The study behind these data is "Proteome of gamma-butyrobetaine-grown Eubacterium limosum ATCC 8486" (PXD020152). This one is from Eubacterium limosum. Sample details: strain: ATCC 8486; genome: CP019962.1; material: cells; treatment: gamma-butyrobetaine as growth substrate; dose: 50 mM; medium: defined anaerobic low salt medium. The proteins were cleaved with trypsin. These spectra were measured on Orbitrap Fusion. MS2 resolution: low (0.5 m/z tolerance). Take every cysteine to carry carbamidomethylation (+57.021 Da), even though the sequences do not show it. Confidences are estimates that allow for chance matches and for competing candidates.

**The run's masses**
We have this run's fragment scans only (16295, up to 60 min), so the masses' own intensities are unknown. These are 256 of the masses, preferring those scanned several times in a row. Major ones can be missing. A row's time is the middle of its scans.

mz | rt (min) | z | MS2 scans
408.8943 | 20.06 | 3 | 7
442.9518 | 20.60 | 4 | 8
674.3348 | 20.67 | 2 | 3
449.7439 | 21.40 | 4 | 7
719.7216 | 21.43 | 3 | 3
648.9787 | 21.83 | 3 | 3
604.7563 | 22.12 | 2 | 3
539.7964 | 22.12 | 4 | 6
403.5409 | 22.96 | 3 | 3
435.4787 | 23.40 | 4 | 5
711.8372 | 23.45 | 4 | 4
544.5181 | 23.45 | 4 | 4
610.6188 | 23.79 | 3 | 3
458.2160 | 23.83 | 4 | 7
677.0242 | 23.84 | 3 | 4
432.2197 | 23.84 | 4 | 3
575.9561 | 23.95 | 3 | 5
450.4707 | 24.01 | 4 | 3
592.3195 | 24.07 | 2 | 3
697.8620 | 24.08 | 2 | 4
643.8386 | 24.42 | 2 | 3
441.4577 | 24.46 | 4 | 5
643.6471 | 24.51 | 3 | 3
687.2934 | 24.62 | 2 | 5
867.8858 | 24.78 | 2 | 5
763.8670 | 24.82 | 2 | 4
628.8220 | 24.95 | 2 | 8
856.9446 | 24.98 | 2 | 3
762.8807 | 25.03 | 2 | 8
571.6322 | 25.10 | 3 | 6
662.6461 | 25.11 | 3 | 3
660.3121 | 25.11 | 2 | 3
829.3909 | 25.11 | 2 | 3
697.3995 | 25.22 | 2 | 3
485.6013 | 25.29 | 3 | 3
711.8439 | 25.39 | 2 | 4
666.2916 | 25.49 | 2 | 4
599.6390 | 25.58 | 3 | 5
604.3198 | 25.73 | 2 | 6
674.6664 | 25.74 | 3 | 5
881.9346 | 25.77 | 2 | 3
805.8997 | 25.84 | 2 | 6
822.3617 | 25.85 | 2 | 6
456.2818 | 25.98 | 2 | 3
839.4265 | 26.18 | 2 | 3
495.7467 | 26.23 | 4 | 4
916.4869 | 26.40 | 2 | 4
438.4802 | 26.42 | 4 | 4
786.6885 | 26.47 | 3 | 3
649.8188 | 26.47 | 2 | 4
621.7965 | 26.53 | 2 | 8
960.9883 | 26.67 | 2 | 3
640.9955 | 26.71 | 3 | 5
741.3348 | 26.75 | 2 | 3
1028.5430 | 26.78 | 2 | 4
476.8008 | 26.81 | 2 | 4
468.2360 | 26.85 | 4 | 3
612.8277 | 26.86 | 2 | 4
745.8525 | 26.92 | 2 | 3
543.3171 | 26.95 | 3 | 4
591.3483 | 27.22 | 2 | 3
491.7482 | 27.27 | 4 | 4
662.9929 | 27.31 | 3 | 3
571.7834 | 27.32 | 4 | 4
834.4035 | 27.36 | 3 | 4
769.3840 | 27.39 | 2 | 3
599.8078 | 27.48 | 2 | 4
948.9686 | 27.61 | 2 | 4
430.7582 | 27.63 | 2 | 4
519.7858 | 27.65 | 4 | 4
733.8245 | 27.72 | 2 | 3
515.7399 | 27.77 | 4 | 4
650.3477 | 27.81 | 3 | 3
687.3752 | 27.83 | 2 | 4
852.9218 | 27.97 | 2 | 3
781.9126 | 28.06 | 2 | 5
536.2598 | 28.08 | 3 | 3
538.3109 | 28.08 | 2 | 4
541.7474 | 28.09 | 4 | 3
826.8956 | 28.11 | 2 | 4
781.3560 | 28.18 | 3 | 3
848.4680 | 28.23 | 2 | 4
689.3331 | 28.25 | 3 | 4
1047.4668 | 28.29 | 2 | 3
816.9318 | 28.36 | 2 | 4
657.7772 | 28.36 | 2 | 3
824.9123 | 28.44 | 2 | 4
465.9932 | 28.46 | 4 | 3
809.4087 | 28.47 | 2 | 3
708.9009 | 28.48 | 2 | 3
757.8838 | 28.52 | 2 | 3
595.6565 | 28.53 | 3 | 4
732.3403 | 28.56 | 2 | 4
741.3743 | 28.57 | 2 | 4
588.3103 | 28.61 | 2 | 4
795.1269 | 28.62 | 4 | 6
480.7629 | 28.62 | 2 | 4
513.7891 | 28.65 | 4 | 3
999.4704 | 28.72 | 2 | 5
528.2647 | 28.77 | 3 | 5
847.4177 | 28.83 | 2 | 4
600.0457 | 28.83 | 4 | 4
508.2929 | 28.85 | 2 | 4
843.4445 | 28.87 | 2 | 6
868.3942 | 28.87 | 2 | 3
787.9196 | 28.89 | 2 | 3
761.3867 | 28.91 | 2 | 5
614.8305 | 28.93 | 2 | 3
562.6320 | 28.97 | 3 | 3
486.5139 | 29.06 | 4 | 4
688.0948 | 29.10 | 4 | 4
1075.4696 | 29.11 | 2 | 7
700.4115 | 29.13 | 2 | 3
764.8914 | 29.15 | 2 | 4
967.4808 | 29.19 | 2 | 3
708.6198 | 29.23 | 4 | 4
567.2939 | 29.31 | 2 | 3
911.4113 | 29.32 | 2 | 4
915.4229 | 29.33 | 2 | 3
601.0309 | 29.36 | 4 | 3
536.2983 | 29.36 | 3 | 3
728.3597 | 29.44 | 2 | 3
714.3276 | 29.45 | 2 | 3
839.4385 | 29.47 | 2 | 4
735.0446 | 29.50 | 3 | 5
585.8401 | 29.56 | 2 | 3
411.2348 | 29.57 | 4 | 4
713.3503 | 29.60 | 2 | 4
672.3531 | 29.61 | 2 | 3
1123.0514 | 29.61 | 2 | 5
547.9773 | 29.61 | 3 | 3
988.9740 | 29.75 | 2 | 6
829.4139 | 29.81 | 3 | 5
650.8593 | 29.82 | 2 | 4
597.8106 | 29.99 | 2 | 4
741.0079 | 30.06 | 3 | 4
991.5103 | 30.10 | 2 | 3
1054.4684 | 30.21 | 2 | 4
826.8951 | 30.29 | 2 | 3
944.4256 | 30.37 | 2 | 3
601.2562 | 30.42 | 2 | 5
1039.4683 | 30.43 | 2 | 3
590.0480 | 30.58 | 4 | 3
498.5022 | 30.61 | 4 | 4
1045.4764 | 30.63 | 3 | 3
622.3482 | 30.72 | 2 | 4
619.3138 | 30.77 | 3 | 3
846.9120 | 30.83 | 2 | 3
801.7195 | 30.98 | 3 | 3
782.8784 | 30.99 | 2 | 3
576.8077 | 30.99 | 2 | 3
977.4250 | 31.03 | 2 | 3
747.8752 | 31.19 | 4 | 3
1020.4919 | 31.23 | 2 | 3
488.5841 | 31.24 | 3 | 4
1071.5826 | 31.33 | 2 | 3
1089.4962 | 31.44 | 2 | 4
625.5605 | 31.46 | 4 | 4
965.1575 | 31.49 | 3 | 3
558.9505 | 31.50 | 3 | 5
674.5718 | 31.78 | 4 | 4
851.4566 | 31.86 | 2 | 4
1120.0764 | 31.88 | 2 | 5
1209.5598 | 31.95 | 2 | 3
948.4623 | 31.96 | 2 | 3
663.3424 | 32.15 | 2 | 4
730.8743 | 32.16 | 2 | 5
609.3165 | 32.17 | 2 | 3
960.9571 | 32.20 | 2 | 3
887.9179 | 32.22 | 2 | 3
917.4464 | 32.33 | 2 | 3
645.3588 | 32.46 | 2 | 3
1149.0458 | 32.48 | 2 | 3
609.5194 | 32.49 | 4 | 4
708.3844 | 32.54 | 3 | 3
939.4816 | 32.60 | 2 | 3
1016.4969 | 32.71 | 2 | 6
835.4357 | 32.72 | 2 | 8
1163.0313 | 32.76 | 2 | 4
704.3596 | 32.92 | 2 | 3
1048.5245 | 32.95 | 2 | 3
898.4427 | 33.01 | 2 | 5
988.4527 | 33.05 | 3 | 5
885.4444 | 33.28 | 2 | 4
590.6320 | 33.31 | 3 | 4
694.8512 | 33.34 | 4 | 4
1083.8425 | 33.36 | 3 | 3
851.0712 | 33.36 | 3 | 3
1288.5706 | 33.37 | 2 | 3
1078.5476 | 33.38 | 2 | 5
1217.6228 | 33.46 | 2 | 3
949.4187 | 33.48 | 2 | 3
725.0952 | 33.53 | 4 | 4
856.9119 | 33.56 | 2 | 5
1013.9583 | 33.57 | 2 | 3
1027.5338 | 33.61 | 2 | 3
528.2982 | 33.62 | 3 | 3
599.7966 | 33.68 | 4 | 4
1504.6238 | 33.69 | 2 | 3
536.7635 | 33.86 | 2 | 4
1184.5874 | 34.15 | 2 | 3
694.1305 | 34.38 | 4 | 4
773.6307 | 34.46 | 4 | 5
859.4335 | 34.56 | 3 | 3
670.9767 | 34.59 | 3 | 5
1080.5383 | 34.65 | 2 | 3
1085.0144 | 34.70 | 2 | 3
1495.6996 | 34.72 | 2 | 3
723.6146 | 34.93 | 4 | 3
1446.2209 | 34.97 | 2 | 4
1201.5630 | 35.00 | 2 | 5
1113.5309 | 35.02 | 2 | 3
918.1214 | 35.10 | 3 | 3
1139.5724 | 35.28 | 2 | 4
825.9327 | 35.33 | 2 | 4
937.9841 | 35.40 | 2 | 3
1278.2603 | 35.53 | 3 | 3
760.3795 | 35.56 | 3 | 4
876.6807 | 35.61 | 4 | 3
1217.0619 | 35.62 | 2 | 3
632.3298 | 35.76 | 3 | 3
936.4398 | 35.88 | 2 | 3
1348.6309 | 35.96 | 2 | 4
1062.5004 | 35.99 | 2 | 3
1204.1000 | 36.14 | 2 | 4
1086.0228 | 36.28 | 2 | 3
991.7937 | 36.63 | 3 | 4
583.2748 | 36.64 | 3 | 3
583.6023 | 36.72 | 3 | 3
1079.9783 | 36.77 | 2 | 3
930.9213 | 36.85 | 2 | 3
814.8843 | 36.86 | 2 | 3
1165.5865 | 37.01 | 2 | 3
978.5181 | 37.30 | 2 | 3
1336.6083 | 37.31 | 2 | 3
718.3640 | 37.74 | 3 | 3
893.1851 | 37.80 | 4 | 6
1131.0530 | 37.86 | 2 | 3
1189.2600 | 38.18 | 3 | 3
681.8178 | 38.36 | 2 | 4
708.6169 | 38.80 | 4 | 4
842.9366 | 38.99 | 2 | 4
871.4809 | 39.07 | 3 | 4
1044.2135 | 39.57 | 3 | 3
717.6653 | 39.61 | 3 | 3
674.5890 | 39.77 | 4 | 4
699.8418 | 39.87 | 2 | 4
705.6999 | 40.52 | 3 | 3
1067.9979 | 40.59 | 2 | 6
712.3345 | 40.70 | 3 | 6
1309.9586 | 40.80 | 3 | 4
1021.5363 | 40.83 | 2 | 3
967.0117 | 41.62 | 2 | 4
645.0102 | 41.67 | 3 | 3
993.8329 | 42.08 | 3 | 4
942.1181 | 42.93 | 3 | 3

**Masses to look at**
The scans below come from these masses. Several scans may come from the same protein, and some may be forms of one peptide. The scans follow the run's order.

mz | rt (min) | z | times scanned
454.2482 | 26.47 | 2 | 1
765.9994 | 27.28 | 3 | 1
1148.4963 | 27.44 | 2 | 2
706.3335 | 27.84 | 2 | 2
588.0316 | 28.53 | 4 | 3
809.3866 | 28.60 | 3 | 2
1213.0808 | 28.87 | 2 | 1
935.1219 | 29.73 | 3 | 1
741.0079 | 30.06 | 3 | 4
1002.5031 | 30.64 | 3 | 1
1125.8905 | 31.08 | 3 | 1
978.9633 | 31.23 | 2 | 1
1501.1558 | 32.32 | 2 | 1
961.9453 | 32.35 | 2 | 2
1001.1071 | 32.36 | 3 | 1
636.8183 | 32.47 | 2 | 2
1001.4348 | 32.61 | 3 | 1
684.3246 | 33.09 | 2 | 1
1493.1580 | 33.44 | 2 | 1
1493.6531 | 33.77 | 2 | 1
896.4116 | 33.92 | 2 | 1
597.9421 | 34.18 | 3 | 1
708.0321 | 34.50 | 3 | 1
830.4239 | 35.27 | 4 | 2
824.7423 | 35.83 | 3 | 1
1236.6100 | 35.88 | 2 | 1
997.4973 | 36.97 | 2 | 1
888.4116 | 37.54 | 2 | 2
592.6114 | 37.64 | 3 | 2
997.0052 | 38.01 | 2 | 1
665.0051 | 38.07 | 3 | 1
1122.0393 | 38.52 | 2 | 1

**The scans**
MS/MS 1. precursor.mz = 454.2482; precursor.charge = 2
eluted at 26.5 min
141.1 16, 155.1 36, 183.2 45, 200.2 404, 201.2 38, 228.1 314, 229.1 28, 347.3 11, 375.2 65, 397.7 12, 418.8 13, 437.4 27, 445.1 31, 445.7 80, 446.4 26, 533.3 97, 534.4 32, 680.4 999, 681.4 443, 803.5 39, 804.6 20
ID: NIFGETVK
Estimated probability: 99%
Lower-ranked matches: nothing close
Source protein: Pyruvate:ferredoxin oxidoreductase (nifJ, A0AAC9W427)
Assignments:
- 200.2: a2
- 228.1: b2
- 375.2: b3
- 533.3: y5
- 534.4: y5 iso1
- 680.4: y6
- 681.4: y6 iso1

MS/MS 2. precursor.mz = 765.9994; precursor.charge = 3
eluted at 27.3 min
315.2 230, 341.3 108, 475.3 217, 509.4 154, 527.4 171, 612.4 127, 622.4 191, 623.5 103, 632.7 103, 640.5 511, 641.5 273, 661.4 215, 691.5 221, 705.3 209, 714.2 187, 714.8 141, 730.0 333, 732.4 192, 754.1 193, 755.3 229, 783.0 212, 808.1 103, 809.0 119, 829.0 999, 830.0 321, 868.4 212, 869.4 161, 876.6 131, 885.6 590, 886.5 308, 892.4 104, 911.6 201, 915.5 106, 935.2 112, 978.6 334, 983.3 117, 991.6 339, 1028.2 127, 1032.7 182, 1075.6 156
ID: IQVSVLDCTGCGNCADACPAK
Estimated probability: 99%
Lower-ranked matches: nothing close
Source protein: Pyruvate:ferredoxin oxidoreductase (nifJ, A0AAC9W427)
Assignments:
- 315.2: y3
- 341.3: b3
- 475.3: y4
- 527.4: b5
- 612.4: y11^2+
- 622.4: b6-H2O
- 640.5: b6
- 641.5: b6 iso1
- 661.4: y6
- 691.5: y13^2+
- 732.4: y7
- 783.0: b14^2+
- 829.0: y15^2+
- 885.6: y16^2+
- 892.4: y8
- 911.6: b17^2+
- 915.5: b8
- 935.2: y17^2+
- 978.6: y18^2+
- 991.6: b18^2+
- 1028.2: y19^2+
- 1075.6: b20^2+

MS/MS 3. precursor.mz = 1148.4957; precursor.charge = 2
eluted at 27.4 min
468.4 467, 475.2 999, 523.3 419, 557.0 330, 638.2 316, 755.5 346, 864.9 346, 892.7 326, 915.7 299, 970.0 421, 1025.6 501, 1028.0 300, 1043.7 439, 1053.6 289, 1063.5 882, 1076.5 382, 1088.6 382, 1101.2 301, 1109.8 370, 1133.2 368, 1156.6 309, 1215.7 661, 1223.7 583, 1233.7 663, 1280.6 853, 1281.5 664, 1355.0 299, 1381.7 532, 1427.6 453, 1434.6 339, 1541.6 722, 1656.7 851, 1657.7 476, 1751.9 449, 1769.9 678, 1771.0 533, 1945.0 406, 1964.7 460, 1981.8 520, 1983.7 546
Same neutral mass as scan 2, at another charge and at about the same time. Shared peaks include scan 2's b8, y4, y8 and y19^2+.
ID: IQVSVLDCTGCGNCADACPAK
Estimated probability: 99%
Lower-ranked matches: nothing close
Source protein: Pyruvate:ferredoxin oxidoreductase (nifJ, A0AAC9W427)
Assignments:
- 475.2: y4
- 755.5: b7
- 892.7: y8
- 915.7: b8
- 1028.0: y19^2+
- 1063.5: y10
- 1215.7: b11-H2O
- 1223.7: y11
- 1233.7: b11
- 1280.6: y12
- 1281.5: y12 iso1
- 1381.7: y13
- 1541.6: y14
- 1656.7: y15
- 1657.7: y15 iso1
- 1769.9: y16
- 1771.0: y16 iso1
- 1981.8: b18

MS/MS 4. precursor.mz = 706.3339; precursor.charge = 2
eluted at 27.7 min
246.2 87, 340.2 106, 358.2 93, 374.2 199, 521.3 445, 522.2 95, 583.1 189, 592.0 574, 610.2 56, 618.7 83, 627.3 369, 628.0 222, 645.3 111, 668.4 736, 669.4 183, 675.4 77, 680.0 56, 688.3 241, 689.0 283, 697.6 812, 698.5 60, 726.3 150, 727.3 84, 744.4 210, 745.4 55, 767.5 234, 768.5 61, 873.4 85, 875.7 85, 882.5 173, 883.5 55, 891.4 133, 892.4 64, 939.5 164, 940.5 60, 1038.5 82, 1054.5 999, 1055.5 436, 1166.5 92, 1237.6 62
ID: GTAQN[+0.9840]GDVFFQAR
Estimated probability: 98%
Lower-ranked matches: nothing close
Source protein: Pyruvate:ferredoxin oxidoreductase (nifJ, A0AAC9W427)
Assignments:
- 246.2: y2
- 340.2: b4-H2O
- 358.2: b4
- 374.2: y3
- 521.3: y4
- 522.2: y4 iso1
- 592.0: y10^2+
- 627.3: y11^2+
- 645.3: b7
- 668.4: y5
- 669.4: y5 iso1
- 697.6: parent-H2O^2+
- 726.3: b8-H2O
- 744.4: b8
- 745.4: b8 iso1
- 767.5: y6
- 768.5: y6 iso1
- 873.4: b9-H2O
- 882.5: y7
- 883.5: y7 iso1
- 891.4: b9
- 892.4: b9 iso1
- 939.5: y8
- 940.5: y8 iso1
- 1038.5: b10
- 1054.5: y9
- 1055.5: y9 iso1
- 1166.5: b11
- 1237.6: b12

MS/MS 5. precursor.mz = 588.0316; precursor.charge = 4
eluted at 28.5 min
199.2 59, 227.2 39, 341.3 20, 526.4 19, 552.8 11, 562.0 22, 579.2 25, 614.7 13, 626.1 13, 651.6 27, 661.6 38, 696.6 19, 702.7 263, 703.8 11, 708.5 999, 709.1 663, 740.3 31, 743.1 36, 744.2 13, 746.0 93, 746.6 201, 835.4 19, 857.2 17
ID: IIGDHTDLYAQGYFDYDSKK
Estimated probability: 90%
Lower-ranked matches: nothing close
Source protein: Pyruvate:ferredoxin oxidoreductase (nifJ, A0AAC9W427)
Assignments:
- 199.2: a2
- 227.2: b2
- 562.0: y9^2+
- 661.6: y11^2+
- 702.7: y18-H2O^3+ or y18-NH3^3+
- 708.5: y18^3+
- 743.1: y12^2+
- 746.0: y19^3+

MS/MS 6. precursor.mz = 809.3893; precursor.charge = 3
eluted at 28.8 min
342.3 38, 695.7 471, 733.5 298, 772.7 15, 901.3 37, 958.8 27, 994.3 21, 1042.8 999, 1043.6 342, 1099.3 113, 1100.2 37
ID: VEIPADWANAQDEAVEAKDEPK via the M+1 peak
Estimated probability: 85%
Lower-ranked matches: nothing close
Source protein: Pyruvate:ferredoxin oxidoreductase (nifJ, A0AAC9W427)
Assignments:
- 342.3: b3
- 695.7: y19^3+
- 733.5: y20^3+
- 901.3: y16^2+
- 958.8: y17^2+
- 994.3: y18^2+
- 1042.8: y19^2+
- 1099.3: y20^2+

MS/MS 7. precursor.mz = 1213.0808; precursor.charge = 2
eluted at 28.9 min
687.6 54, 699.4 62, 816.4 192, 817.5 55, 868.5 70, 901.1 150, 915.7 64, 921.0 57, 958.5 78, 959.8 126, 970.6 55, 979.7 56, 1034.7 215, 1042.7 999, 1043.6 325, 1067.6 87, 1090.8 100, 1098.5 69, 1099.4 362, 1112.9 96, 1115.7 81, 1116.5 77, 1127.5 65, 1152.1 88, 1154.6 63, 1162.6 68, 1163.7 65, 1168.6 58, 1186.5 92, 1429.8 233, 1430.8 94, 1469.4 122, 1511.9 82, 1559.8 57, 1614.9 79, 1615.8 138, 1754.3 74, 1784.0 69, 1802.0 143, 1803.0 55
ID: VEIPADWANAQDEAVEAKDEPK
Estimated probability: 99%
Lower-ranked matches: nothing close
Source protein: Pyruvate:ferredoxin oxidoreductase (nifJ, A0AAC9W427)
Assignments:
- 687.6: y6
- 816.4: y7
- 817.5: y7 iso1
- 901.1: y16^2+
- 915.7: y8
- 958.5: y17^2+
- 979.7: b9-NH3
- 1042.7: y19^2+
- 1067.6: b10
- 1099.4: y20^2+
- 1115.7: y10
- 1154.6: y21-H2O^2+
- 1429.8: y13
- 1430.8: y13 iso1
- 1614.9: y15
- 1784.0: y16-NH3

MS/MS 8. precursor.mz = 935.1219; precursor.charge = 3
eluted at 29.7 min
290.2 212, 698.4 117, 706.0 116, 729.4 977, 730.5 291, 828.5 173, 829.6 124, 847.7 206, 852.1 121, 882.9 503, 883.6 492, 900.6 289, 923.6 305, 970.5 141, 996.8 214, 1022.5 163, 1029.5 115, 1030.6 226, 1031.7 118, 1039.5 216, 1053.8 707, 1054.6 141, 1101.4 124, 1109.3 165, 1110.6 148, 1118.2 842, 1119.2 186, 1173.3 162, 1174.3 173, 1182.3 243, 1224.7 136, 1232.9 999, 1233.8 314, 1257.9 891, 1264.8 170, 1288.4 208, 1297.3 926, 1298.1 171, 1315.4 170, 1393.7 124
ID: PLETQENQVANWEYATTVPVKDDR
Estimated probability: 99%
Lower-ranked matches: nothing close
Source protein: Pyruvate:ferredoxin oxidoreductase (nifJ, A0AAC9W427)
Assignments:
- 290.2: y2
- 698.4: b6
- 706.0: b12^2+
- 729.4: y6
- 730.5: y6 iso1
- 828.5: y7
- 847.7: y14^2+
- 852.1: b14^2+
- 882.9: y15^2+
- 923.6: y16-H2O^2+ or b8-NH3
- 996.8: y17^2+
- 1022.5: b9-NH3
- 1030.6: y9
- 1031.7: y9 iso1
- 1039.5: b9
- 1053.8: y18^2+
- 1110.6: b10
- 1118.2: y19^2+
- 1173.3: y20-H2O^2+
- 1182.3: y20^2+
- 1224.7: b11
- 1232.9: y21^2+
- 1257.9: b22^2+
- 1264.8: y11
- 1288.4: y22-H2O^2+
- 1297.3: y22^2+
- 1315.4: b23^2+
- 1393.7: y12

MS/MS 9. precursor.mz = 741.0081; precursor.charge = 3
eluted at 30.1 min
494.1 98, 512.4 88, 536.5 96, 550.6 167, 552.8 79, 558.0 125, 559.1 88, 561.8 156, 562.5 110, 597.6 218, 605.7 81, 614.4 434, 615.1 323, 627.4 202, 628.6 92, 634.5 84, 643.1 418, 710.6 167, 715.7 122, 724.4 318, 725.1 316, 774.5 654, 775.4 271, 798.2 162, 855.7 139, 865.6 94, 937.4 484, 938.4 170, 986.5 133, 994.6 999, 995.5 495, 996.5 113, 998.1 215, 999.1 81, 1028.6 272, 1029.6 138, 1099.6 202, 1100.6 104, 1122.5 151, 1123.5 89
ID: IIGDHTDLYAQGYFDYDSK
Estimated probability: 99%
Lower-ranked matches: nothing close
Source protein: Pyruvate:ferredoxin oxidoreductase (nifJ, A0AAC9W427)
Assignments:
- 512.4: y4
- 550.6: b10^2+
- 552.8: y9-H2O^2+
- 561.8: y9^2+
- 597.6: y10^2+
- 614.4: b11^2+
- 627.4: y5
- 628.6: y5 iso1
- 643.1: b12^2+
- 724.4: b13^2+
- 774.5: y6
- 775.4: y6 iso1
- 798.2: b14^2+
- 855.7: b15^2+
- 865.6: b8
- 937.4: y7
- 938.4: y7 iso1
- 994.6: y8 or b17^2+
- 998.1: y17^2+
- 1028.6: b9
- 1029.6: b9 iso1
- 1099.6: b10
- 1100.6: b10 iso1
- 1122.5: y9
- 1123.5: y9 iso1

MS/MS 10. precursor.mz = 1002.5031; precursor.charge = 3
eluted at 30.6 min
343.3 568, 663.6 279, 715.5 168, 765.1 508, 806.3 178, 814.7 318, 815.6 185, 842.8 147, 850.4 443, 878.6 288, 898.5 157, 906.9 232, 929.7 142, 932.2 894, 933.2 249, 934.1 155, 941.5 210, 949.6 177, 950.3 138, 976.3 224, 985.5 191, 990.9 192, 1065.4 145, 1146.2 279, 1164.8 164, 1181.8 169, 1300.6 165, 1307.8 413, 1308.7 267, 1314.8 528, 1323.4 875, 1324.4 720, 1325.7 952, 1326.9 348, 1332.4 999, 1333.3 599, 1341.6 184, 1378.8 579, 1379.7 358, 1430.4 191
ID: ALEM[+15.9949]KPLETQENQVANWEYATTVPVK
Estimated probability: 90%
Lower-ranked matches: nothing close
Source protein: Pyruvate:ferredoxin oxidoreductase (nifJ, A0AAC9W427)
Assignments:
- 343.3: y3
- 715.5: y7
- 765.1: b13^2+
- 814.7: b14^2+
- 878.6: y8
- 906.9: b16^2+
- 941.5: y24^3+
- 1146.2: b19^2+
- 1181.8: b20^2+
- 1307.8: y11
- 1308.7: y11 iso1
- 1323.4: b23-H2O^2+
- 1332.4: b23^2+
- 1378.8: y12
- 1379.7: y12 iso1
- 1430.4: b25^2+

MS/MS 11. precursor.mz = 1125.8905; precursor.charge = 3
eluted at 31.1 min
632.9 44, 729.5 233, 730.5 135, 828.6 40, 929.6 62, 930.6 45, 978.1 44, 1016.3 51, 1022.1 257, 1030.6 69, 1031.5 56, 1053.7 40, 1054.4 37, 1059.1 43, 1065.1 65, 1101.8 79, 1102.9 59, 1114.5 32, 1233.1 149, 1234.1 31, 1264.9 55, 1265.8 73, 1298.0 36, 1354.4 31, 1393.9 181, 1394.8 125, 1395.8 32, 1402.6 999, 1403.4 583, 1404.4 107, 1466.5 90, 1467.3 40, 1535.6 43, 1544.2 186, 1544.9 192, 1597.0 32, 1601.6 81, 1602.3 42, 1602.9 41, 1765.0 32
Compared with scan 8, this peptide measures about 572.31 Da heavier. Shared peaks include that scan's y6, y7, y9, y11, y12, y18^2+ and y21^2+. Moved by the same mass, divided by the ion's charge: that scan's b22^2+ to 1544.2 (b27^2+ here), b23^2+ to 1601.6 (b28^2+ here).
ID: ALEMKPLETQENQVANWEYATTVPVKDDR
Estimated probability: 99%
Lower-ranked matches: nothing close
Source protein: Pyruvate:ferredoxin oxidoreductase (nifJ, A0AAC9W427)
Assignments:
- 632.9: y11^2+
- 729.5: y6
- 730.5: y6 iso1
- 828.6: y7
- 929.6: y8
- 930.6: y8 iso1
- 978.1: y25^3+
- 1030.6: y9
- 1031.5: y9 iso1
- 1053.7: y18^2+
- 1101.8: y10
- 1102.9: y10 iso1
- 1233.1: y21^2+
- 1264.9: y11
- 1265.8: b22-H2O^2+
- 1393.9: y12
- 1394.8: y12 iso1
- 1402.6: y24^2+
- 1466.5: y25^2+
- 1544.2: b27^2+
- 1601.6: b28^2+
- 1765.0: y15

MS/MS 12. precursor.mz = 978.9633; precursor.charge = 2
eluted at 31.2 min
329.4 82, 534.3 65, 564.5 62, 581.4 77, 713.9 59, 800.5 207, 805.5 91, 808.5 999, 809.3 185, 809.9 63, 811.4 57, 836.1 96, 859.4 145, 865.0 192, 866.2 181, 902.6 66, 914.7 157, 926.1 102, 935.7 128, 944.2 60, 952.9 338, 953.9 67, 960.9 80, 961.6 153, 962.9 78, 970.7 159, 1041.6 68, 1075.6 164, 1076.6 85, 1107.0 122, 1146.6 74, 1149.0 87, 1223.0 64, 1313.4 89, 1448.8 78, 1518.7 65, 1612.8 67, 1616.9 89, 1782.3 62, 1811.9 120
Relative to scan 7, the neutral mass is about 468.23 Da lighter. Moved by the same mass, divided by the ion's charge: scan 7's y13 to 961.6 (y9 here), y15 to 1146.6 (y11 here), y19^2+ to 808.5 (y15^2+ here), y20^2+ to 865.0 (y16^2+ here).
ID: VEIPADWANAQ[+0.9840]DEAVEAK
Estimated probability: 55%
Lower-ranked matches: VEIPADWAN[+0.9840]AQDEAVEAK, 25%
Source protein: Pyruvate:ferredoxin oxidoreductase (nifJ, A0AAC9W427), if the peptide is right
Assignments (best match):
- 329.4: y3-H2O
- 808.5: y15^2+
- 811.4: b7
- 865.0: y16^2+
- 961.6: y9
- 1075.6: y10
- 1076.6: y10 iso1
- 1146.6: y11
- 1518.7: y14

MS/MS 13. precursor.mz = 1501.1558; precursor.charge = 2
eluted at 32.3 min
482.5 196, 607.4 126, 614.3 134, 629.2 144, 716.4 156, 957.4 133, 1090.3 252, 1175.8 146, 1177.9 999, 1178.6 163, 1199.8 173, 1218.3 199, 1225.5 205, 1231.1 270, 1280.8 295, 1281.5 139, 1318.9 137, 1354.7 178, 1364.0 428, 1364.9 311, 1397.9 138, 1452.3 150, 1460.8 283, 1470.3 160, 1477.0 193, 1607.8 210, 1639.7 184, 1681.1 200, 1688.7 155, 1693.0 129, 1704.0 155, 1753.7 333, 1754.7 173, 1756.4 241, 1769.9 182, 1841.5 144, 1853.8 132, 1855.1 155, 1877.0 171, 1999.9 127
ID: FEGNSIPVSAFVDNEDGTYM[+15.9949]AGSSAYEK
Estimated probability: 60%
Lower-ranked matches: nothing close
Source protein: Pyruvate:ferredoxin oxidoreductase (nifJ, A0AAC9W427), if the peptide is right
Assignments:
- 1177.9: y22^2+
- 1225.5: y23-H2O^2+
- 1280.8: y12
- 1364.0: b13
- 1364.9: b13 iso1
- 1460.8: b14-NH3
- 1704.0: b16-H2O
- 1753.7: y16
- 1754.7: y16 iso1
- 1999.9: y18

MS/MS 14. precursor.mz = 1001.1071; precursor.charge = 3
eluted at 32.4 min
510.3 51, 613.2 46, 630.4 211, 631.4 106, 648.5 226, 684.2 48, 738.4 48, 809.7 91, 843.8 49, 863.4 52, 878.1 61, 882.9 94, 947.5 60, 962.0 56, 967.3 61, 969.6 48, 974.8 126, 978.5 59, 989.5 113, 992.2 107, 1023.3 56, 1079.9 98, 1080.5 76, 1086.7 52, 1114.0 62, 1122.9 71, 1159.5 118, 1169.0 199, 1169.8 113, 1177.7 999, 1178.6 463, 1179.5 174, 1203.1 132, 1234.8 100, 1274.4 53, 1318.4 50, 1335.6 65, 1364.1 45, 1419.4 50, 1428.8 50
ID: FEGNSIPVSAFVDNEDGTYM[+15.9949]AGSSAYEK
Estimated probability: 60%
Lower-ranked matches: nothing close
Source protein: Pyruvate:ferredoxin oxidoreductase (nifJ, A0AAC9W427), if the peptide is right
Assignments:
- 510.3: y4
- 630.4: b6-H2O
- 631.4: b6-H2O iso1
- 648.5: b6
- 684.2: y6
- 1079.9: y20^2+
- 1086.7: b20-H2O^2+
- 1159.5: b22^2+
- 1169.0: y22-NH3^2+ or y22-H2O^2+
- 1177.7: y22^2+
- 1203.1: b23^2+

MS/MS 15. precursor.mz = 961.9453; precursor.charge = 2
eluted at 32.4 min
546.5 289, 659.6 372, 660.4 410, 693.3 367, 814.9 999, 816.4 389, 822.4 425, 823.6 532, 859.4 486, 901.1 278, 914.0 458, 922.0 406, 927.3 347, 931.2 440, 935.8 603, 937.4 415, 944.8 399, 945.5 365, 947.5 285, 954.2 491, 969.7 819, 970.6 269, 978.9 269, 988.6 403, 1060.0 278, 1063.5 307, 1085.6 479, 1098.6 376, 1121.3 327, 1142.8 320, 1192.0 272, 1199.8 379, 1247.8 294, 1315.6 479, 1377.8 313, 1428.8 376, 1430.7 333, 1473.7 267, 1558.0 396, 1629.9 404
ID: YMAENDTEFYIINATK
Estimated probability: 99%
Lower-ranked matches: nothing close
Source protein: Pyruvate:ferredoxin oxidoreductase (nifJ, A0AAC9W427)
Assignments:
- 546.5: y5
- 659.6: y6
- 814.9: y14^2+
- 822.4: y7
- 969.7: y8
- 970.6: y8 iso1
- 1098.6: y9
- 1199.8: y10
- 1247.8: b10-NH3
- 1377.8: b11
- 1428.8: y12
- 1473.7: b12-NH3
- 1558.0: y13

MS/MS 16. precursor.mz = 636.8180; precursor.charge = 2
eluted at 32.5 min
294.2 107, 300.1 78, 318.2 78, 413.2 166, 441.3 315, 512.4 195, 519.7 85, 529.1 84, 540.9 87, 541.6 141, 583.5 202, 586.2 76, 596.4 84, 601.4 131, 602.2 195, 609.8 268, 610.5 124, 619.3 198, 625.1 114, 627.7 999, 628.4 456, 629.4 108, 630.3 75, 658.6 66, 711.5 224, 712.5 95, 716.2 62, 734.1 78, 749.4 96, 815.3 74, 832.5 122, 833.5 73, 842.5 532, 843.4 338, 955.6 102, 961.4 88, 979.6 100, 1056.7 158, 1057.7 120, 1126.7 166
ID: TN[+0.9840]TIMQAAFFK
Estimated probability: 95%
Lower-ranked matches: nothing close
Source protein: Pyruvate:ferredoxin oxidoreductase (nifJ, A0AAC9W427)
Assignments:
- 294.2: y2
- 300.1: b3-H2O
- 318.2: b3
- 413.2: b4-H2O
- 441.3: y3
- 512.4: y4
- 529.1: y9^2+
- 583.5: y5
- 627.7: parent-H2O^2+
- 711.5: y6
- 712.5: y6 iso1
- 832.5: b8
- 833.5: b8 iso1
- 842.5: y7
- 843.4: y7 iso1
- 955.6: y8
- 979.6: b9
- 1056.7: y9
- 1057.7: y9 iso1
- 1126.7: b10

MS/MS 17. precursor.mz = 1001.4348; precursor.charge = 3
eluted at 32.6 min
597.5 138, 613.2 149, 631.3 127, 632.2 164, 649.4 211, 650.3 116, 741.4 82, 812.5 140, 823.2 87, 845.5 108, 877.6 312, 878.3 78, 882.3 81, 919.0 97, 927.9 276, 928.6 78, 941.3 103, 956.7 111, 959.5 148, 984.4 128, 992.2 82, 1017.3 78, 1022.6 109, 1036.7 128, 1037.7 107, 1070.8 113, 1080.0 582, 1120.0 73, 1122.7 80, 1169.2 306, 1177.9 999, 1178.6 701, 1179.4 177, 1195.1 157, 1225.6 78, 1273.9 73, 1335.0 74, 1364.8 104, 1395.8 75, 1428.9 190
ID: FEGN[+0.9840]SIPVSAFVDNEDGTYM[+15.9949]AGSSAYEK
Estimated probability: 40%
Lower-ranked matches: FEGNSIPVSAFVDN[+0.9840]EDGTYM[+15.9949]AGSSAYEK, 35%
Source protein: Pyruvate:ferredoxin oxidoreductase (nifJ, A0AAC9W427), if the peptide is right
Assignments (best match):
- 597.5: y5
- 631.3: b6-H2O
- 649.4: b6
- 650.3: b6 iso1
- 741.4: y7
- 812.5: y8
- 845.5: b8
- 877.6: y16^2+
- 941.3: b18^2+
- 959.5: y9
- 1022.6: b19^2+
- 1070.8: y20-H2O^2+
- 1120.0: y21-H2O^2+
- 1122.7: y10 or a11
- 1177.9: y22^2+
- 1364.8: b13
- 1395.8: y13
- 1428.9: b27^2+

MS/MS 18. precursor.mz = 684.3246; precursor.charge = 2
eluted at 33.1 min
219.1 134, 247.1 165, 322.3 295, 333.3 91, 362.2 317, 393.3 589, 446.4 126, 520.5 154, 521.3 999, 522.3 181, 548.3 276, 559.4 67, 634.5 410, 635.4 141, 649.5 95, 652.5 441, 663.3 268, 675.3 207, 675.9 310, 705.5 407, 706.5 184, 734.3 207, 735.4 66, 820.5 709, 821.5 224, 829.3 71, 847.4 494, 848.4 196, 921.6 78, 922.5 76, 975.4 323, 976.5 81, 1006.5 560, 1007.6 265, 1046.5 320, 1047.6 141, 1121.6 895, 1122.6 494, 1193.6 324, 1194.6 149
ID: M[+15.9949]VDWDAIQAFR
Estimated probability: 99%
Lower-ranked matches: nothing close
Source protein: Pyruvate:ferredoxin oxidoreductase (nifJ, A0AAC9W427)
Assignments:
- 219.1: a2
- 247.1: b2
- 322.3: y2
- 362.2: b3
- 393.3: y3
- 521.3: y4
- 522.3: y4 iso1
- 548.3: b4
- 634.5: y5
- 635.4: y5 iso1
- 663.3: b5
- 675.3: parent-H2O^2+
- 705.5: y6
- 706.5: y6 iso1
- 734.3: b6
- 735.4: b6 iso1
- 820.5: y7
- 821.5: y7 iso1
- 829.3: b7-H2O
- 847.4: b7
- 848.4: b7 iso1
- 975.4: b8
- 976.5: b8 iso1
- 1006.5: y8
- 1007.6: y8 iso1
- 1046.5: b9
- 1047.6: b9 iso1
- 1121.6: y9
- 1122.6: y9 iso1
- 1193.6: b10
- 1194.6: b10 iso1

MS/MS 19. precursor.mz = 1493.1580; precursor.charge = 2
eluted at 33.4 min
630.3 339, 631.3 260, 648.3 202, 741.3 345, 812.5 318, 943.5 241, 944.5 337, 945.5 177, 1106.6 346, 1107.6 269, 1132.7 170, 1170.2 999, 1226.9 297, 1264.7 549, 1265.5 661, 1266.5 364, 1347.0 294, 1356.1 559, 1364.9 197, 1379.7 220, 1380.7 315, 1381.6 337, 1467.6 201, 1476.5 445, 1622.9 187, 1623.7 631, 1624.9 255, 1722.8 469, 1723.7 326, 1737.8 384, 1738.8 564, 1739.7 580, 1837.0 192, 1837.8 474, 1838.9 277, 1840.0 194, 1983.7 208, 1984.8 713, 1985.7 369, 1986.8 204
ID: FEGNSIPVSAFVDNEDGTYMAGSSAYEK
Estimated probability: 90%
Lower-ranked matches: nothing close
Source protein: Pyruvate:ferredoxin oxidoreductase (nifJ, A0AAC9W427)
Assignments:
- 630.3: b6-H2O
- 648.3: b6
- 741.3: y7
- 812.5: y8
- 943.5: y9
- 1106.6: y10
- 1107.6: y10 iso1
- 1132.7: b11-NH3
- 1264.7: y12
- 1379.7: y13
- 1622.9: y15
- 1737.8: y16
- 1837.0: y17

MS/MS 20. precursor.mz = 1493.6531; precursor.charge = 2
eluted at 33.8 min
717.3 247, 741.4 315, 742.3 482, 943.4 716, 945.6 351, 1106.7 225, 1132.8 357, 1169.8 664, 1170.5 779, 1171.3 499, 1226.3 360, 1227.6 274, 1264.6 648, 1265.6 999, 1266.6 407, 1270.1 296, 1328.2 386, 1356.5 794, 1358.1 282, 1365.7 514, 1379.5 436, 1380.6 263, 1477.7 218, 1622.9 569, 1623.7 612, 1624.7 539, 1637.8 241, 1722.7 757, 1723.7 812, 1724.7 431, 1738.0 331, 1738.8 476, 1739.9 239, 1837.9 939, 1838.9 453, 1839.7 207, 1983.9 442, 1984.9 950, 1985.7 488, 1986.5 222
Relative to scan 19, this peptide measures about 0.99 Da heavier. The peaks in common include scan 19's y7, y9, y10, y12 and y13.
ID: FEGNSIPVSAFVDN[+0.9840]EDGTYMAGSSAYEK
Estimated probability: 70%
Lower-ranked matches: nothing close
Source protein: Pyruvate:ferredoxin oxidoreductase (nifJ, A0AAC9W427), if the peptide is right
Assignments:
- 717.3: a7
- 741.4: y7
- 943.4: y9
- 1106.7: y10
- 1264.6: y12
- 1270.1: y24^2+
- 1379.5: y13
- 1380.6: y13 iso1
- 1623.7: y15
- 1624.7: y15 iso1
- 1722.7: b16
- 1723.7: b16 iso1
- 1738.8: y16
- 1739.9: y16 iso1
- 1837.9: y17
- 1838.9: y17 iso1
- 1984.9: y18

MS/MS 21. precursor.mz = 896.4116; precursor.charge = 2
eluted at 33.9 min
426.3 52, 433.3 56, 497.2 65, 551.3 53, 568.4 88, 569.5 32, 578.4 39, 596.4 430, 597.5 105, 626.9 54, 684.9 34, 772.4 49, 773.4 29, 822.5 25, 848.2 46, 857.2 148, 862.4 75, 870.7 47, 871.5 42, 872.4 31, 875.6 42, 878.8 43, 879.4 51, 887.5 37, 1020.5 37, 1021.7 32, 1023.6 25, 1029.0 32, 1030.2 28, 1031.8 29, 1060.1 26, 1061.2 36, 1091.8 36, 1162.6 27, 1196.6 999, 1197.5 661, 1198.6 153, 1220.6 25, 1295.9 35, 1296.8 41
ID: FYDAVPDIVAEYM[+15.9949]DK
Estimated probability: 99%
Lower-ranked matches: nothing close
Source protein: Pyruvate:ferredoxin oxidoreductase (nifJ, A0AAC9W427)
Assignments:
- 426.3: b3
- 497.2: b4
- 568.4: a5
- 578.4: b5-H2O
- 596.4: b5
- 597.5: b5 iso1
- 772.4: y6
- 773.4: y6 iso1
- 887.5: parent-H2O^2+
- 1020.5: b9
- 1091.8: b10
- 1196.6: y10
- 1197.5: y10 iso1
- 1220.6: b11
- 1295.9: y11

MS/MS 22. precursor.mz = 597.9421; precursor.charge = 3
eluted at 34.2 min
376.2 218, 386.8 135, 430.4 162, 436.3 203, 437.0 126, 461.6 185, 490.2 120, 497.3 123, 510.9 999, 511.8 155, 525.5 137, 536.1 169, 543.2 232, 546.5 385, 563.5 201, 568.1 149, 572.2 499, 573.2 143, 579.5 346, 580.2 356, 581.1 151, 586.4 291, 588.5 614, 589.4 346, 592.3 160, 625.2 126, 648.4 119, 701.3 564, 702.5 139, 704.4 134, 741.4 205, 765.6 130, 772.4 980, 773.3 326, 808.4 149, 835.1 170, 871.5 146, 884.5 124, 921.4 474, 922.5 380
ID: FYDAVPDIVAEYM[+15.9949]DK
Estimated probability: 99%
Lower-ranked matches: nothing close
Source protein: Pyruvate:ferredoxin oxidoreductase (nifJ, A0AAC9W427)
Assignments:
- 386.8: y6^2+
- 436.3: y7^2+
- 497.3: b4
- 510.9: b9^2+
- 546.5: b10^2+
- 572.2: y4
- 573.2: y4 iso1
- 592.3: parent-H2O^3+
- 648.4: y11^2+
- 701.3: y5
- 702.5: y5 iso1
- 741.4: y13^2+
- 772.4: y6
- 773.3: y6 iso1
- 808.4: b7
- 871.5: y7
- 921.4: b8

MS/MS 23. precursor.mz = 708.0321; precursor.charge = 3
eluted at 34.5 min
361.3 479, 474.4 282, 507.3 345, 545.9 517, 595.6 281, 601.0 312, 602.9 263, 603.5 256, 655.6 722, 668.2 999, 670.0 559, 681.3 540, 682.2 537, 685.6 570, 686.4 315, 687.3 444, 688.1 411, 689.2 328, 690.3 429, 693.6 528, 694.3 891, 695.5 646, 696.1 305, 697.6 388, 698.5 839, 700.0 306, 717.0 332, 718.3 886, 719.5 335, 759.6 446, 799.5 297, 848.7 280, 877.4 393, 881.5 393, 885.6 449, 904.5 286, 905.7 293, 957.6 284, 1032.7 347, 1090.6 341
ID: KGGTFLLN[+0.9840]TVWSVDELGER
Estimated probability: 90%
Lower-ranked matches: nothing close
Source protein: Pyruvate:ferredoxin oxidoreductase (nifJ, A0AAC9W427)
Assignments:
- 361.3: y3
- 474.4: y4
- 545.9: y9^2+
- 595.6: y10^2+
- 603.5: y5
- 718.3: y6
- 719.5: y6 iso1
- 799.5: y7-H2O
- 881.5: b16^2+
- 904.5: y8
- 1032.7: b10
- 1090.6: y9

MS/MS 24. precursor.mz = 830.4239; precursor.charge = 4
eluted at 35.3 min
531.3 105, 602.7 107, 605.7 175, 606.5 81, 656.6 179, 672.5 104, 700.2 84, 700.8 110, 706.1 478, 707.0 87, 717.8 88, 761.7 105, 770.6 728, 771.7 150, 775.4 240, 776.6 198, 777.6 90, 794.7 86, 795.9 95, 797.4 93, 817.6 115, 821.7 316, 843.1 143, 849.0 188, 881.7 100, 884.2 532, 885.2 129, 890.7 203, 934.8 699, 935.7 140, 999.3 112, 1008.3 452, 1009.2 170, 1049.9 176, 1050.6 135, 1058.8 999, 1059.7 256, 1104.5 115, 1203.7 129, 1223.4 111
ID: DKFTIGIVDDVTFTNLEVTDNIHTVPEGTK
Estimated probability: 90%
Lower-ranked matches: nothing close
Source protein: Pyruvate:ferredoxin oxidoreductase (nifJ, A0AAC9W427)
Assignments:
- 531.3: y5
- 602.7: b11^2+
- 656.6: y12^2+
- 672.5: y18^3+
- 706.1: y19^3+ or y13^2+
- 770.6: y14^2+
- 775.4: b7
- 849.0: y23^3+
- 881.7: b16-H2O^2+
- 884.2: y16^2+
- 890.7: b16^2+
- 934.8: y17^2+
- 1008.3: y18^2+
- 1058.8: y19^2+
- 1104.5: b10
- 1203.7: b11
- 1223.4: y22^2+

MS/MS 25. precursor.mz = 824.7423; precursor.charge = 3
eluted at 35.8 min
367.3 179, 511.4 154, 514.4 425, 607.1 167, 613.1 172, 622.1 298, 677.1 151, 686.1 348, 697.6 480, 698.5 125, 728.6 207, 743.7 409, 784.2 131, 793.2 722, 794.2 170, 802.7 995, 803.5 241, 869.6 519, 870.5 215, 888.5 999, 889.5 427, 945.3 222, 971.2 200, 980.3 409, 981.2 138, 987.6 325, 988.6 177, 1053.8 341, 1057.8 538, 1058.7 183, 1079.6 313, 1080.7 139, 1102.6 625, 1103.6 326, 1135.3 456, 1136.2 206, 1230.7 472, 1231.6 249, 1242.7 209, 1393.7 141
ID: TKEPGALGDPLYQDVCTIFYGK
Estimated probability: 99%
Lower-ranked matches: nothing close
Source protein: Pyruvate:ferredoxin oxidoreductase (nifJ, A0AAC9W427)
Assignments:
- 367.3: y3
- 514.4: y4
- 613.1: b12-H2O^2+
- 622.1: b12^2+
- 677.1: b13-H2O^2+
- 686.1: b13^2+
- 697.6: y11^2+ or b7
- 728.6: y6
- 743.7: b14^2+
- 784.2: b15-H2O^2+
- 793.2: b15^2+
- 802.7: y13^2+
- 869.6: b9
- 888.5: y7
- 889.5: y7 iso1
- 945.3: y16^2+
- 971.2: b18-H2O^2+
- 980.3: b18^2+
- 987.6: y8
- 988.6: y8 iso1
- 1053.8: b19^2+
- 1057.8: y19^2+
- 1079.6: b11
- 1080.7: b11 iso1
- 1102.6: y9
- 1103.6: y9 iso1
- 1135.3: b20^2+
- 1230.7: y10
- 1231.6: y10 iso1
- 1242.7: b12
- 1393.7: y11

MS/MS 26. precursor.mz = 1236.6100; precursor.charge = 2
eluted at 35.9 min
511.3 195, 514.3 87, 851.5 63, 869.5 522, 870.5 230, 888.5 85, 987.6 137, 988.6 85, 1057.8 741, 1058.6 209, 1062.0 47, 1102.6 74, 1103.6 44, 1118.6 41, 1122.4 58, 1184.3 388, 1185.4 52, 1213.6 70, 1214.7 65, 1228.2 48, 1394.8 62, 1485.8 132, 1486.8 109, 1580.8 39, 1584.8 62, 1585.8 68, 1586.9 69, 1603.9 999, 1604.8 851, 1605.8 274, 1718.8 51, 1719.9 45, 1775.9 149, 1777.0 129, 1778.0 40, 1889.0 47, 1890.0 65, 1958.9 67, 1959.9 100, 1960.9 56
Same neutral mass as scan 25, at another charge and at about the same time. The peaks in common include that scan's b9, y4, y7, y8, y9 and y19^2+.
ID: TKEPGALGDPLYQDVCTIFYGK
Estimated probability: 99%
Lower-ranked matches: nothing close
Source protein: Pyruvate:ferredoxin oxidoreductase (nifJ, A0AAC9W427)
Assignments:
- 514.3: y4
- 851.5: b9-H2O
- 869.5: b9
- 888.5: y7
- 987.6: y8
- 988.6: y8 iso1
- 1057.8: y19^2+
- 1102.6: y9
- 1103.6: y9 iso1
- 1122.4: y20^2+
- 1213.6: y10-NH3
- 1485.8: b14
- 1486.8: b14 iso1
- 1584.8: b15
- 1585.8: y13-H2O
- 1603.9: y13
- 1604.8: y13 iso1
- 1718.8: y14
- 1719.9: y14 iso1
- 1775.9: y15
- 1777.0: y15 iso1
- 1889.0: y16
- 1890.0: y16 iso1
- 1958.9: b18
- 1959.9: y17
- 1960.9: y17 iso1

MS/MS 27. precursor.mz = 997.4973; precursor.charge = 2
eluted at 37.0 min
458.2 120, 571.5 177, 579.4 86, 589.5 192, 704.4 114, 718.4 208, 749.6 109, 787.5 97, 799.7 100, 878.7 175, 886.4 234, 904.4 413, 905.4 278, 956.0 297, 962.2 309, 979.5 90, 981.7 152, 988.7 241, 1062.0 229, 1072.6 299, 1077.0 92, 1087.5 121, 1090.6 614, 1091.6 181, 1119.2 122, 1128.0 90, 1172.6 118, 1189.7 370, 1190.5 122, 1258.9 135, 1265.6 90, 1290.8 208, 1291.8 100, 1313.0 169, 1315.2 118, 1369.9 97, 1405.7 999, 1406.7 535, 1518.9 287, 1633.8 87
Compared with scan 23, this peptide measures about 128.09 Da lighter. Shared peaks include scan 23's y6, y8 and y9.
ID: GGTFLLN[+0.9840]TVWSVDELGER
Estimated probability: 90%
Lower-ranked matches: nothing close
Source protein: Pyruvate:ferredoxin oxidoreductase (nifJ, A0AAC9W427)
Assignments:
- 458.2: b5-H2O
- 571.5: b6-H2O
- 589.5: b6
- 704.4: b7
- 718.4: y6
- 787.5: b8-H2O
- 886.4: b9-H2O or y8-H2O
- 904.4: y8
- 905.4: y8 iso1
- 988.7: parent-H2O^2+
- 1072.6: b10-H2O or y9-H2O
- 1090.6: y9
- 1091.6: y9 iso1
- 1172.6: y10-NH3
- 1189.7: y10
- 1190.5: y10 iso1
- 1258.9: b12-H2O
- 1290.8: y11
- 1291.8: y11 iso1
- 1405.7: y12
- 1406.7: y12 iso1
- 1518.9: y13
- 1633.8: b15

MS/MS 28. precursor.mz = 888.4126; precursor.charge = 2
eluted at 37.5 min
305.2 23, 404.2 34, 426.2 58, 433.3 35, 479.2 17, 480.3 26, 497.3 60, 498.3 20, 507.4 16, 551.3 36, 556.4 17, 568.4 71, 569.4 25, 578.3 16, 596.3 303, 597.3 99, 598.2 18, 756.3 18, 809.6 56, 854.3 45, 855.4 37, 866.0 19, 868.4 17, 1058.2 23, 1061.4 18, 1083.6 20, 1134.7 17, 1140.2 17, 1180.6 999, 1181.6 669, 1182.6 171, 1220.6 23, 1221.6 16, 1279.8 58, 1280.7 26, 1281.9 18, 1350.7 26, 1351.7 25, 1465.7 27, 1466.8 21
Relative to scan 22, the neutral mass is about 15.99 Da lighter. Shared peaks include that scan's b4. Moved by the same mass: scan 22's y4 to 556.4, y6 to 756.3.
ID: FYDAVPDIVAEYMDK
Estimated probability: 99%
Lower-ranked matches: nothing close
Source protein: Pyruvate:ferredoxin oxidoreductase (nifJ, A0AAC9W427)
Assignments:
- 426.2: b3
- 480.3: b4-NH3
- 497.3: b4
- 498.3: b4 iso1
- 556.4: y4
- 568.4: a5
- 578.3: b5-H2O
- 596.3: b5
- 597.3: b5 iso1
- 756.3: y6
- 1180.6: y10
- 1181.6: y10 iso1
- 1220.6: b11
- 1221.6: b11 iso1
- 1279.8: y11
- 1280.7: y11 iso1
- 1350.7: y12
- 1351.7: y12 iso1
- 1465.7: y13
- 1466.8: y13 iso1

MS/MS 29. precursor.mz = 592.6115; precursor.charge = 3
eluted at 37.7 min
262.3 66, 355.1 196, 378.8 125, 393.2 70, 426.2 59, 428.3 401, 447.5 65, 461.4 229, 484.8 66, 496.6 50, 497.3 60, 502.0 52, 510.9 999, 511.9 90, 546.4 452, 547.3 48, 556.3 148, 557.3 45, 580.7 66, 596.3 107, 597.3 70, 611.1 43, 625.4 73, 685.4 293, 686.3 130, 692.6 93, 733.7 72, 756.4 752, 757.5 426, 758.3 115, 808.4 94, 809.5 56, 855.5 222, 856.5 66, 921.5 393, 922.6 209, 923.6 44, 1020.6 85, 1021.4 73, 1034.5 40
The same neutral mass as scan 28, in a different charge state and at about the same time. Shared peaks include that scan's b3, b4, b5, y4 and y6.
ID: FYDAVPDIVAEYMDK
Estimated probability: 99%
Lower-ranked matches: nothing close
Source protein: Pyruvate:ferredoxin oxidoreductase (nifJ, A0AAC9W427)
Assignments:
- 262.3: y2
- 378.8: y6^2+
- 393.2: y3
- 426.2: b3
- 428.3: y7^2+
- 461.4: b8^2+
- 484.8: y8^2+
- 497.3: b4
- 502.0: b9-H2O^2+
- 510.9: b9^2+
- 546.4: b10^2+
- 556.3: y4
- 557.3: y4 iso1
- 596.3: b5
- 611.1: b11^2+
- 685.4: y5
- 686.3: y5 iso1
- 692.6: b12^2+
- 756.4: y6
- 757.5: y6 iso1
- 808.4: b7
- 809.5: b7 iso1
- 855.5: y7
- 856.5: y7 iso1
- 921.5: b8
- 922.6: b8 iso1
- 1020.6: b9

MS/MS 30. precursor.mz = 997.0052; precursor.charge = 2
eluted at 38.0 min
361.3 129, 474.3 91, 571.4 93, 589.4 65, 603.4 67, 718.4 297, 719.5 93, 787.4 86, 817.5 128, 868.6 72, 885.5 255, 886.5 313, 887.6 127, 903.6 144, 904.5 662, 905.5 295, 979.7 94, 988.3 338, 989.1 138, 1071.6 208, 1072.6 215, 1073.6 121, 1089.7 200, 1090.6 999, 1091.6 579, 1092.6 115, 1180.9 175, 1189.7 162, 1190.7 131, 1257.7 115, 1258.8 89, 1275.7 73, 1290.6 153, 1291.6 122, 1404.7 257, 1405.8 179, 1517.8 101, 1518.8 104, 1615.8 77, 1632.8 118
Compared with scan 27, this peptide measures about 0.98 Da lighter. Recurring here: scan 27's b6, y6, y8, y9, y10 and y11.
ID: GGTFLLNTVWSVDELGER
Estimated probability: 99%
Lower-ranked matches: nothing close
Source protein: Pyruvate:ferredoxin oxidoreductase (nifJ, A0AAC9W427)
Assignments:
- 361.3: y3
- 474.3: y4
- 571.4: b6-H2O
- 589.4: b6
- 603.4: y5
- 718.4: y6
- 719.5: y6 iso1
- 787.4: b8-NH3
- 817.5: y7
- 885.5: b9-H2O
- 886.5: y8-H2O or b9-NH3
- 903.6: b9
- 904.5: y8
- 905.5: y8 iso1
- 988.3: parent-H2O^2+
- 1071.6: b10-H2O
- 1072.6: y9-H2O or b10-NH3
- 1089.7: b10
- 1090.6: y9
- 1091.6: y9 iso1
- 1189.7: y10
- 1190.7: y10 iso1
- 1257.7: b12-H2O
- 1258.8: b12-H2O iso1
- 1275.7: b12
- 1290.6: y11
- 1291.6: y11 iso1
- 1404.7: y12
- 1405.8: y12 iso1
- 1517.8: y13
- 1518.8: y13 iso1
- 1615.8: b15-NH3
- 1632.8: b15

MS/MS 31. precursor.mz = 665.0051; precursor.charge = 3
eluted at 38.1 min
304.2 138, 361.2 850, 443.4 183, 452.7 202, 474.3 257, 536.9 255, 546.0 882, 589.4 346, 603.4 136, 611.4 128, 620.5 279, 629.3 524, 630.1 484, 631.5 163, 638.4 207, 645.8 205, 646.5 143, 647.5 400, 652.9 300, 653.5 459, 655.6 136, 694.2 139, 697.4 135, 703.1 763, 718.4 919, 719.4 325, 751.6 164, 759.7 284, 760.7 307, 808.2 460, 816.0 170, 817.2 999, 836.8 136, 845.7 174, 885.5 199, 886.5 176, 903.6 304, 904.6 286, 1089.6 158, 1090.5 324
The same neutral mass as scan 30, in a different charge state and at about the same time. Shared peaks include that scan's b6, b9, b10, y3, y4, y5, y6 and y9.
ID: GGTFLLNTVWSVDELGER
Estimated probability: 99%
Lower-ranked matches: nothing close
Source protein: Pyruvate:ferredoxin oxidoreductase (nifJ, A0AAC9W427)
Assignments:
- 304.2: y2
- 361.2: y3
- 443.4: b9-H2O^2+
- 452.7: b9^2+ or y8^2+
- 474.3: y4
- 546.0: y9^2+
- 589.4: b6
- 603.4: y5
- 629.3: b12-H2O^2+
- 638.4: b12^2+
- 645.8: y11^2+
- 703.1: y12^2+
- 718.4: y6
- 719.4: y6 iso1
- 751.6: b14-H2O^2+
- 759.7: y13^2+
- 760.7: b14^2+
- 808.2: b15-H2O^2+
- 816.0: y14^2+
- 817.2: b15^2+
- 845.7: b16^2+
- 885.5: b9-H2O
- 903.6: b9
- 1089.6: b10
- 1090.5: y9

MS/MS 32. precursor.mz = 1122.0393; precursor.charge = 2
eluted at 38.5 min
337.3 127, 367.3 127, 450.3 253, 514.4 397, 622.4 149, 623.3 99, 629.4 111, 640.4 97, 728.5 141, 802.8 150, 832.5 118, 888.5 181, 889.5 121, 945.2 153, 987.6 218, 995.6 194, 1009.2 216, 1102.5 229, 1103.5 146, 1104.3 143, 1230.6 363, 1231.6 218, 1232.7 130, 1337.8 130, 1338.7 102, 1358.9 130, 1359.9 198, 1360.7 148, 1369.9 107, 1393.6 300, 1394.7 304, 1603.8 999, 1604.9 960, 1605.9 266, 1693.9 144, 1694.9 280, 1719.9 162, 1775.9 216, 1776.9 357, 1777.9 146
Compared with scan 25, this peptide measures about 229.14 Da lighter. Recurring here: scan 25's y4, y6, y7, y8, y9, y10, y11 and y16^2+. Shifted by that mass: that scan's b9 to 640.4 (b7 here).
ID: EPGALGDPLYQDVCTIFYGK
Estimated probability: 99%
Lower-ranked matches: nothing close
Source protein: Pyruvate:ferredoxin oxidoreductase (nifJ, A0AAC9W427)
Assignments:
- 337.3: b4-H2O
- 367.3: y3
- 450.3: b5-H2O
- 514.4: y4
- 622.4: b7-H2O
- 640.4: b7
- 728.5: y6
- 832.5: b9-H2O
- 888.5: y7
- 889.5: y7 iso1
- 945.2: y16^2+
- 987.6: y8
- 995.6: b10-H2O
- 1009.2: y18^2+
- 1102.5: y9
- 1103.5: y9 iso1
- 1230.6: y10
- 1231.6: y10 iso1
- 1337.8: b13-H2O
- 1393.6: y11
- 1394.7: y11 iso1
- 1603.8: y13
- 1604.9: y13 iso1
- 1775.9: y15

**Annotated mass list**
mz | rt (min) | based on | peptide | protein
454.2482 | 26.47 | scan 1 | NIFGETVK | nifJ
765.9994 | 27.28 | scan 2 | IQVSVLDCTGCGNCADACPAK | nifJ
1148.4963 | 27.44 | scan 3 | IQVSVLDCTGCGNCADACPAK | nifJ
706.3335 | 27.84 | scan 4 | GTAQN[+0.9840]GDVFFQAR | nifJ
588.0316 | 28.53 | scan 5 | IIGDHTDLYAQGYFDYDSKK | nifJ
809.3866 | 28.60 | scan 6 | VEIPADWANAQDEAVEAKDEPK via the M+1 peak | nifJ
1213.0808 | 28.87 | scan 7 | VEIPADWANAQDEAVEAKDEPK | nifJ
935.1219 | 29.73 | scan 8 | PLETQENQVANWEYATTVPVKDDR | nifJ
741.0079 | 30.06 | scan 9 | IIGDHTDLYAQGYFDYDSK | nifJ
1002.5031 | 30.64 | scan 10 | ALEM[+15.9949]KPLETQENQVANWEYATTVPVK | nifJ
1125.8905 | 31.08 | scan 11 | ALEMKPLETQENQVANWEYATTVPVKDDR | nifJ
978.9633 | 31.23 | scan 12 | VEIPADWANAQ[+0.9840]DEAVEAK (uncertain) | nifJ, if the peptide is right
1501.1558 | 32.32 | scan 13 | FEGNSIPVSAFVDNEDGTYM[+15.9949]AGSSAYEK (uncertain) | nifJ, if the peptide is right
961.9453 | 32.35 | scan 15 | YMAENDTEFYIINATK | nifJ
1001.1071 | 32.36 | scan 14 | FEGNSIPVSAFVDNEDGTYM[+15.9949]AGSSAYEK (uncertain) | nifJ, if the peptide is right
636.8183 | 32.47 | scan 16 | TN[+0.9840]TIMQAAFFK | nifJ
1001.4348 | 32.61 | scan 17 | FEGN[+0.9840]SIPVSAFVDNEDGTYM[+15.9949]AGSSAYEK (only a guess) | nifJ, if the peptide is right
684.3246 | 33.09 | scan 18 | M[+15.9949]VDWDAIQAFR | nifJ
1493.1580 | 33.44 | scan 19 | FEGNSIPVSAFVDNEDGTYMAGSSAYEK | nifJ
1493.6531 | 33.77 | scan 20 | FEGNSIPVSAFVDN[+0.9840]EDGTYMAGSSAYEK (uncertain) | nifJ, if the peptide is right
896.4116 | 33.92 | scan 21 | FYDAVPDIVAEYM[+15.9949]DK | nifJ
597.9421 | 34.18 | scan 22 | FYDAVPDIVAEYM[+15.9949]DK | nifJ
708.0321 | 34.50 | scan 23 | KGGTFLLN[+0.9840]TVWSVDELGER | nifJ
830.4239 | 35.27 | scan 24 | DKFTIGIVDDVTFTNLEVTDNIHTVPEGTK | nifJ
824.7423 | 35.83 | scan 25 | TKEPGALGDPLYQDVCTIFYGK | nifJ
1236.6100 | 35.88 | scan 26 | TKEPGALGDPLYQDVCTIFYGK | nifJ
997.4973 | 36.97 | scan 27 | GGTFLLN[+0.9840]TVWSVDELGER | nifJ
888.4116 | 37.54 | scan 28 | FYDAVPDIVAEYMDK | nifJ
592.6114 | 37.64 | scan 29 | FYDAVPDIVAEYMDK | nifJ
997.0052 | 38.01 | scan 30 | GGTFLLNTVWSVDELGER | nifJ
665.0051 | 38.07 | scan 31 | GGTFLLNTVWSVDELGER | nifJ
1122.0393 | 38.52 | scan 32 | EPGALGDPLYQDVCTIFYGK | nifJ

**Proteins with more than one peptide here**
- Scans 1, 2, 3, 4, 5, 6, 7, 8, 9, 10, 11, 15, 16, 18, 19, 21, 22, 23, 24, 25, 26, 27, 28, 29, 30, 31 and 32: 19 peptides of Pyruvate:ferredoxin oxidoreductase (nifJ, A0AAC9W427). These scans cover residues 50-57, 194-204, 217-229, 235-249, 330-351, 388-417, 439-458, 505-523, 531-546, 557-567, 616-637, 649-676, 740-760 and 763-791 of its 1178 residues. Scans 12, 13, 14, 17 and 20 may belong here too.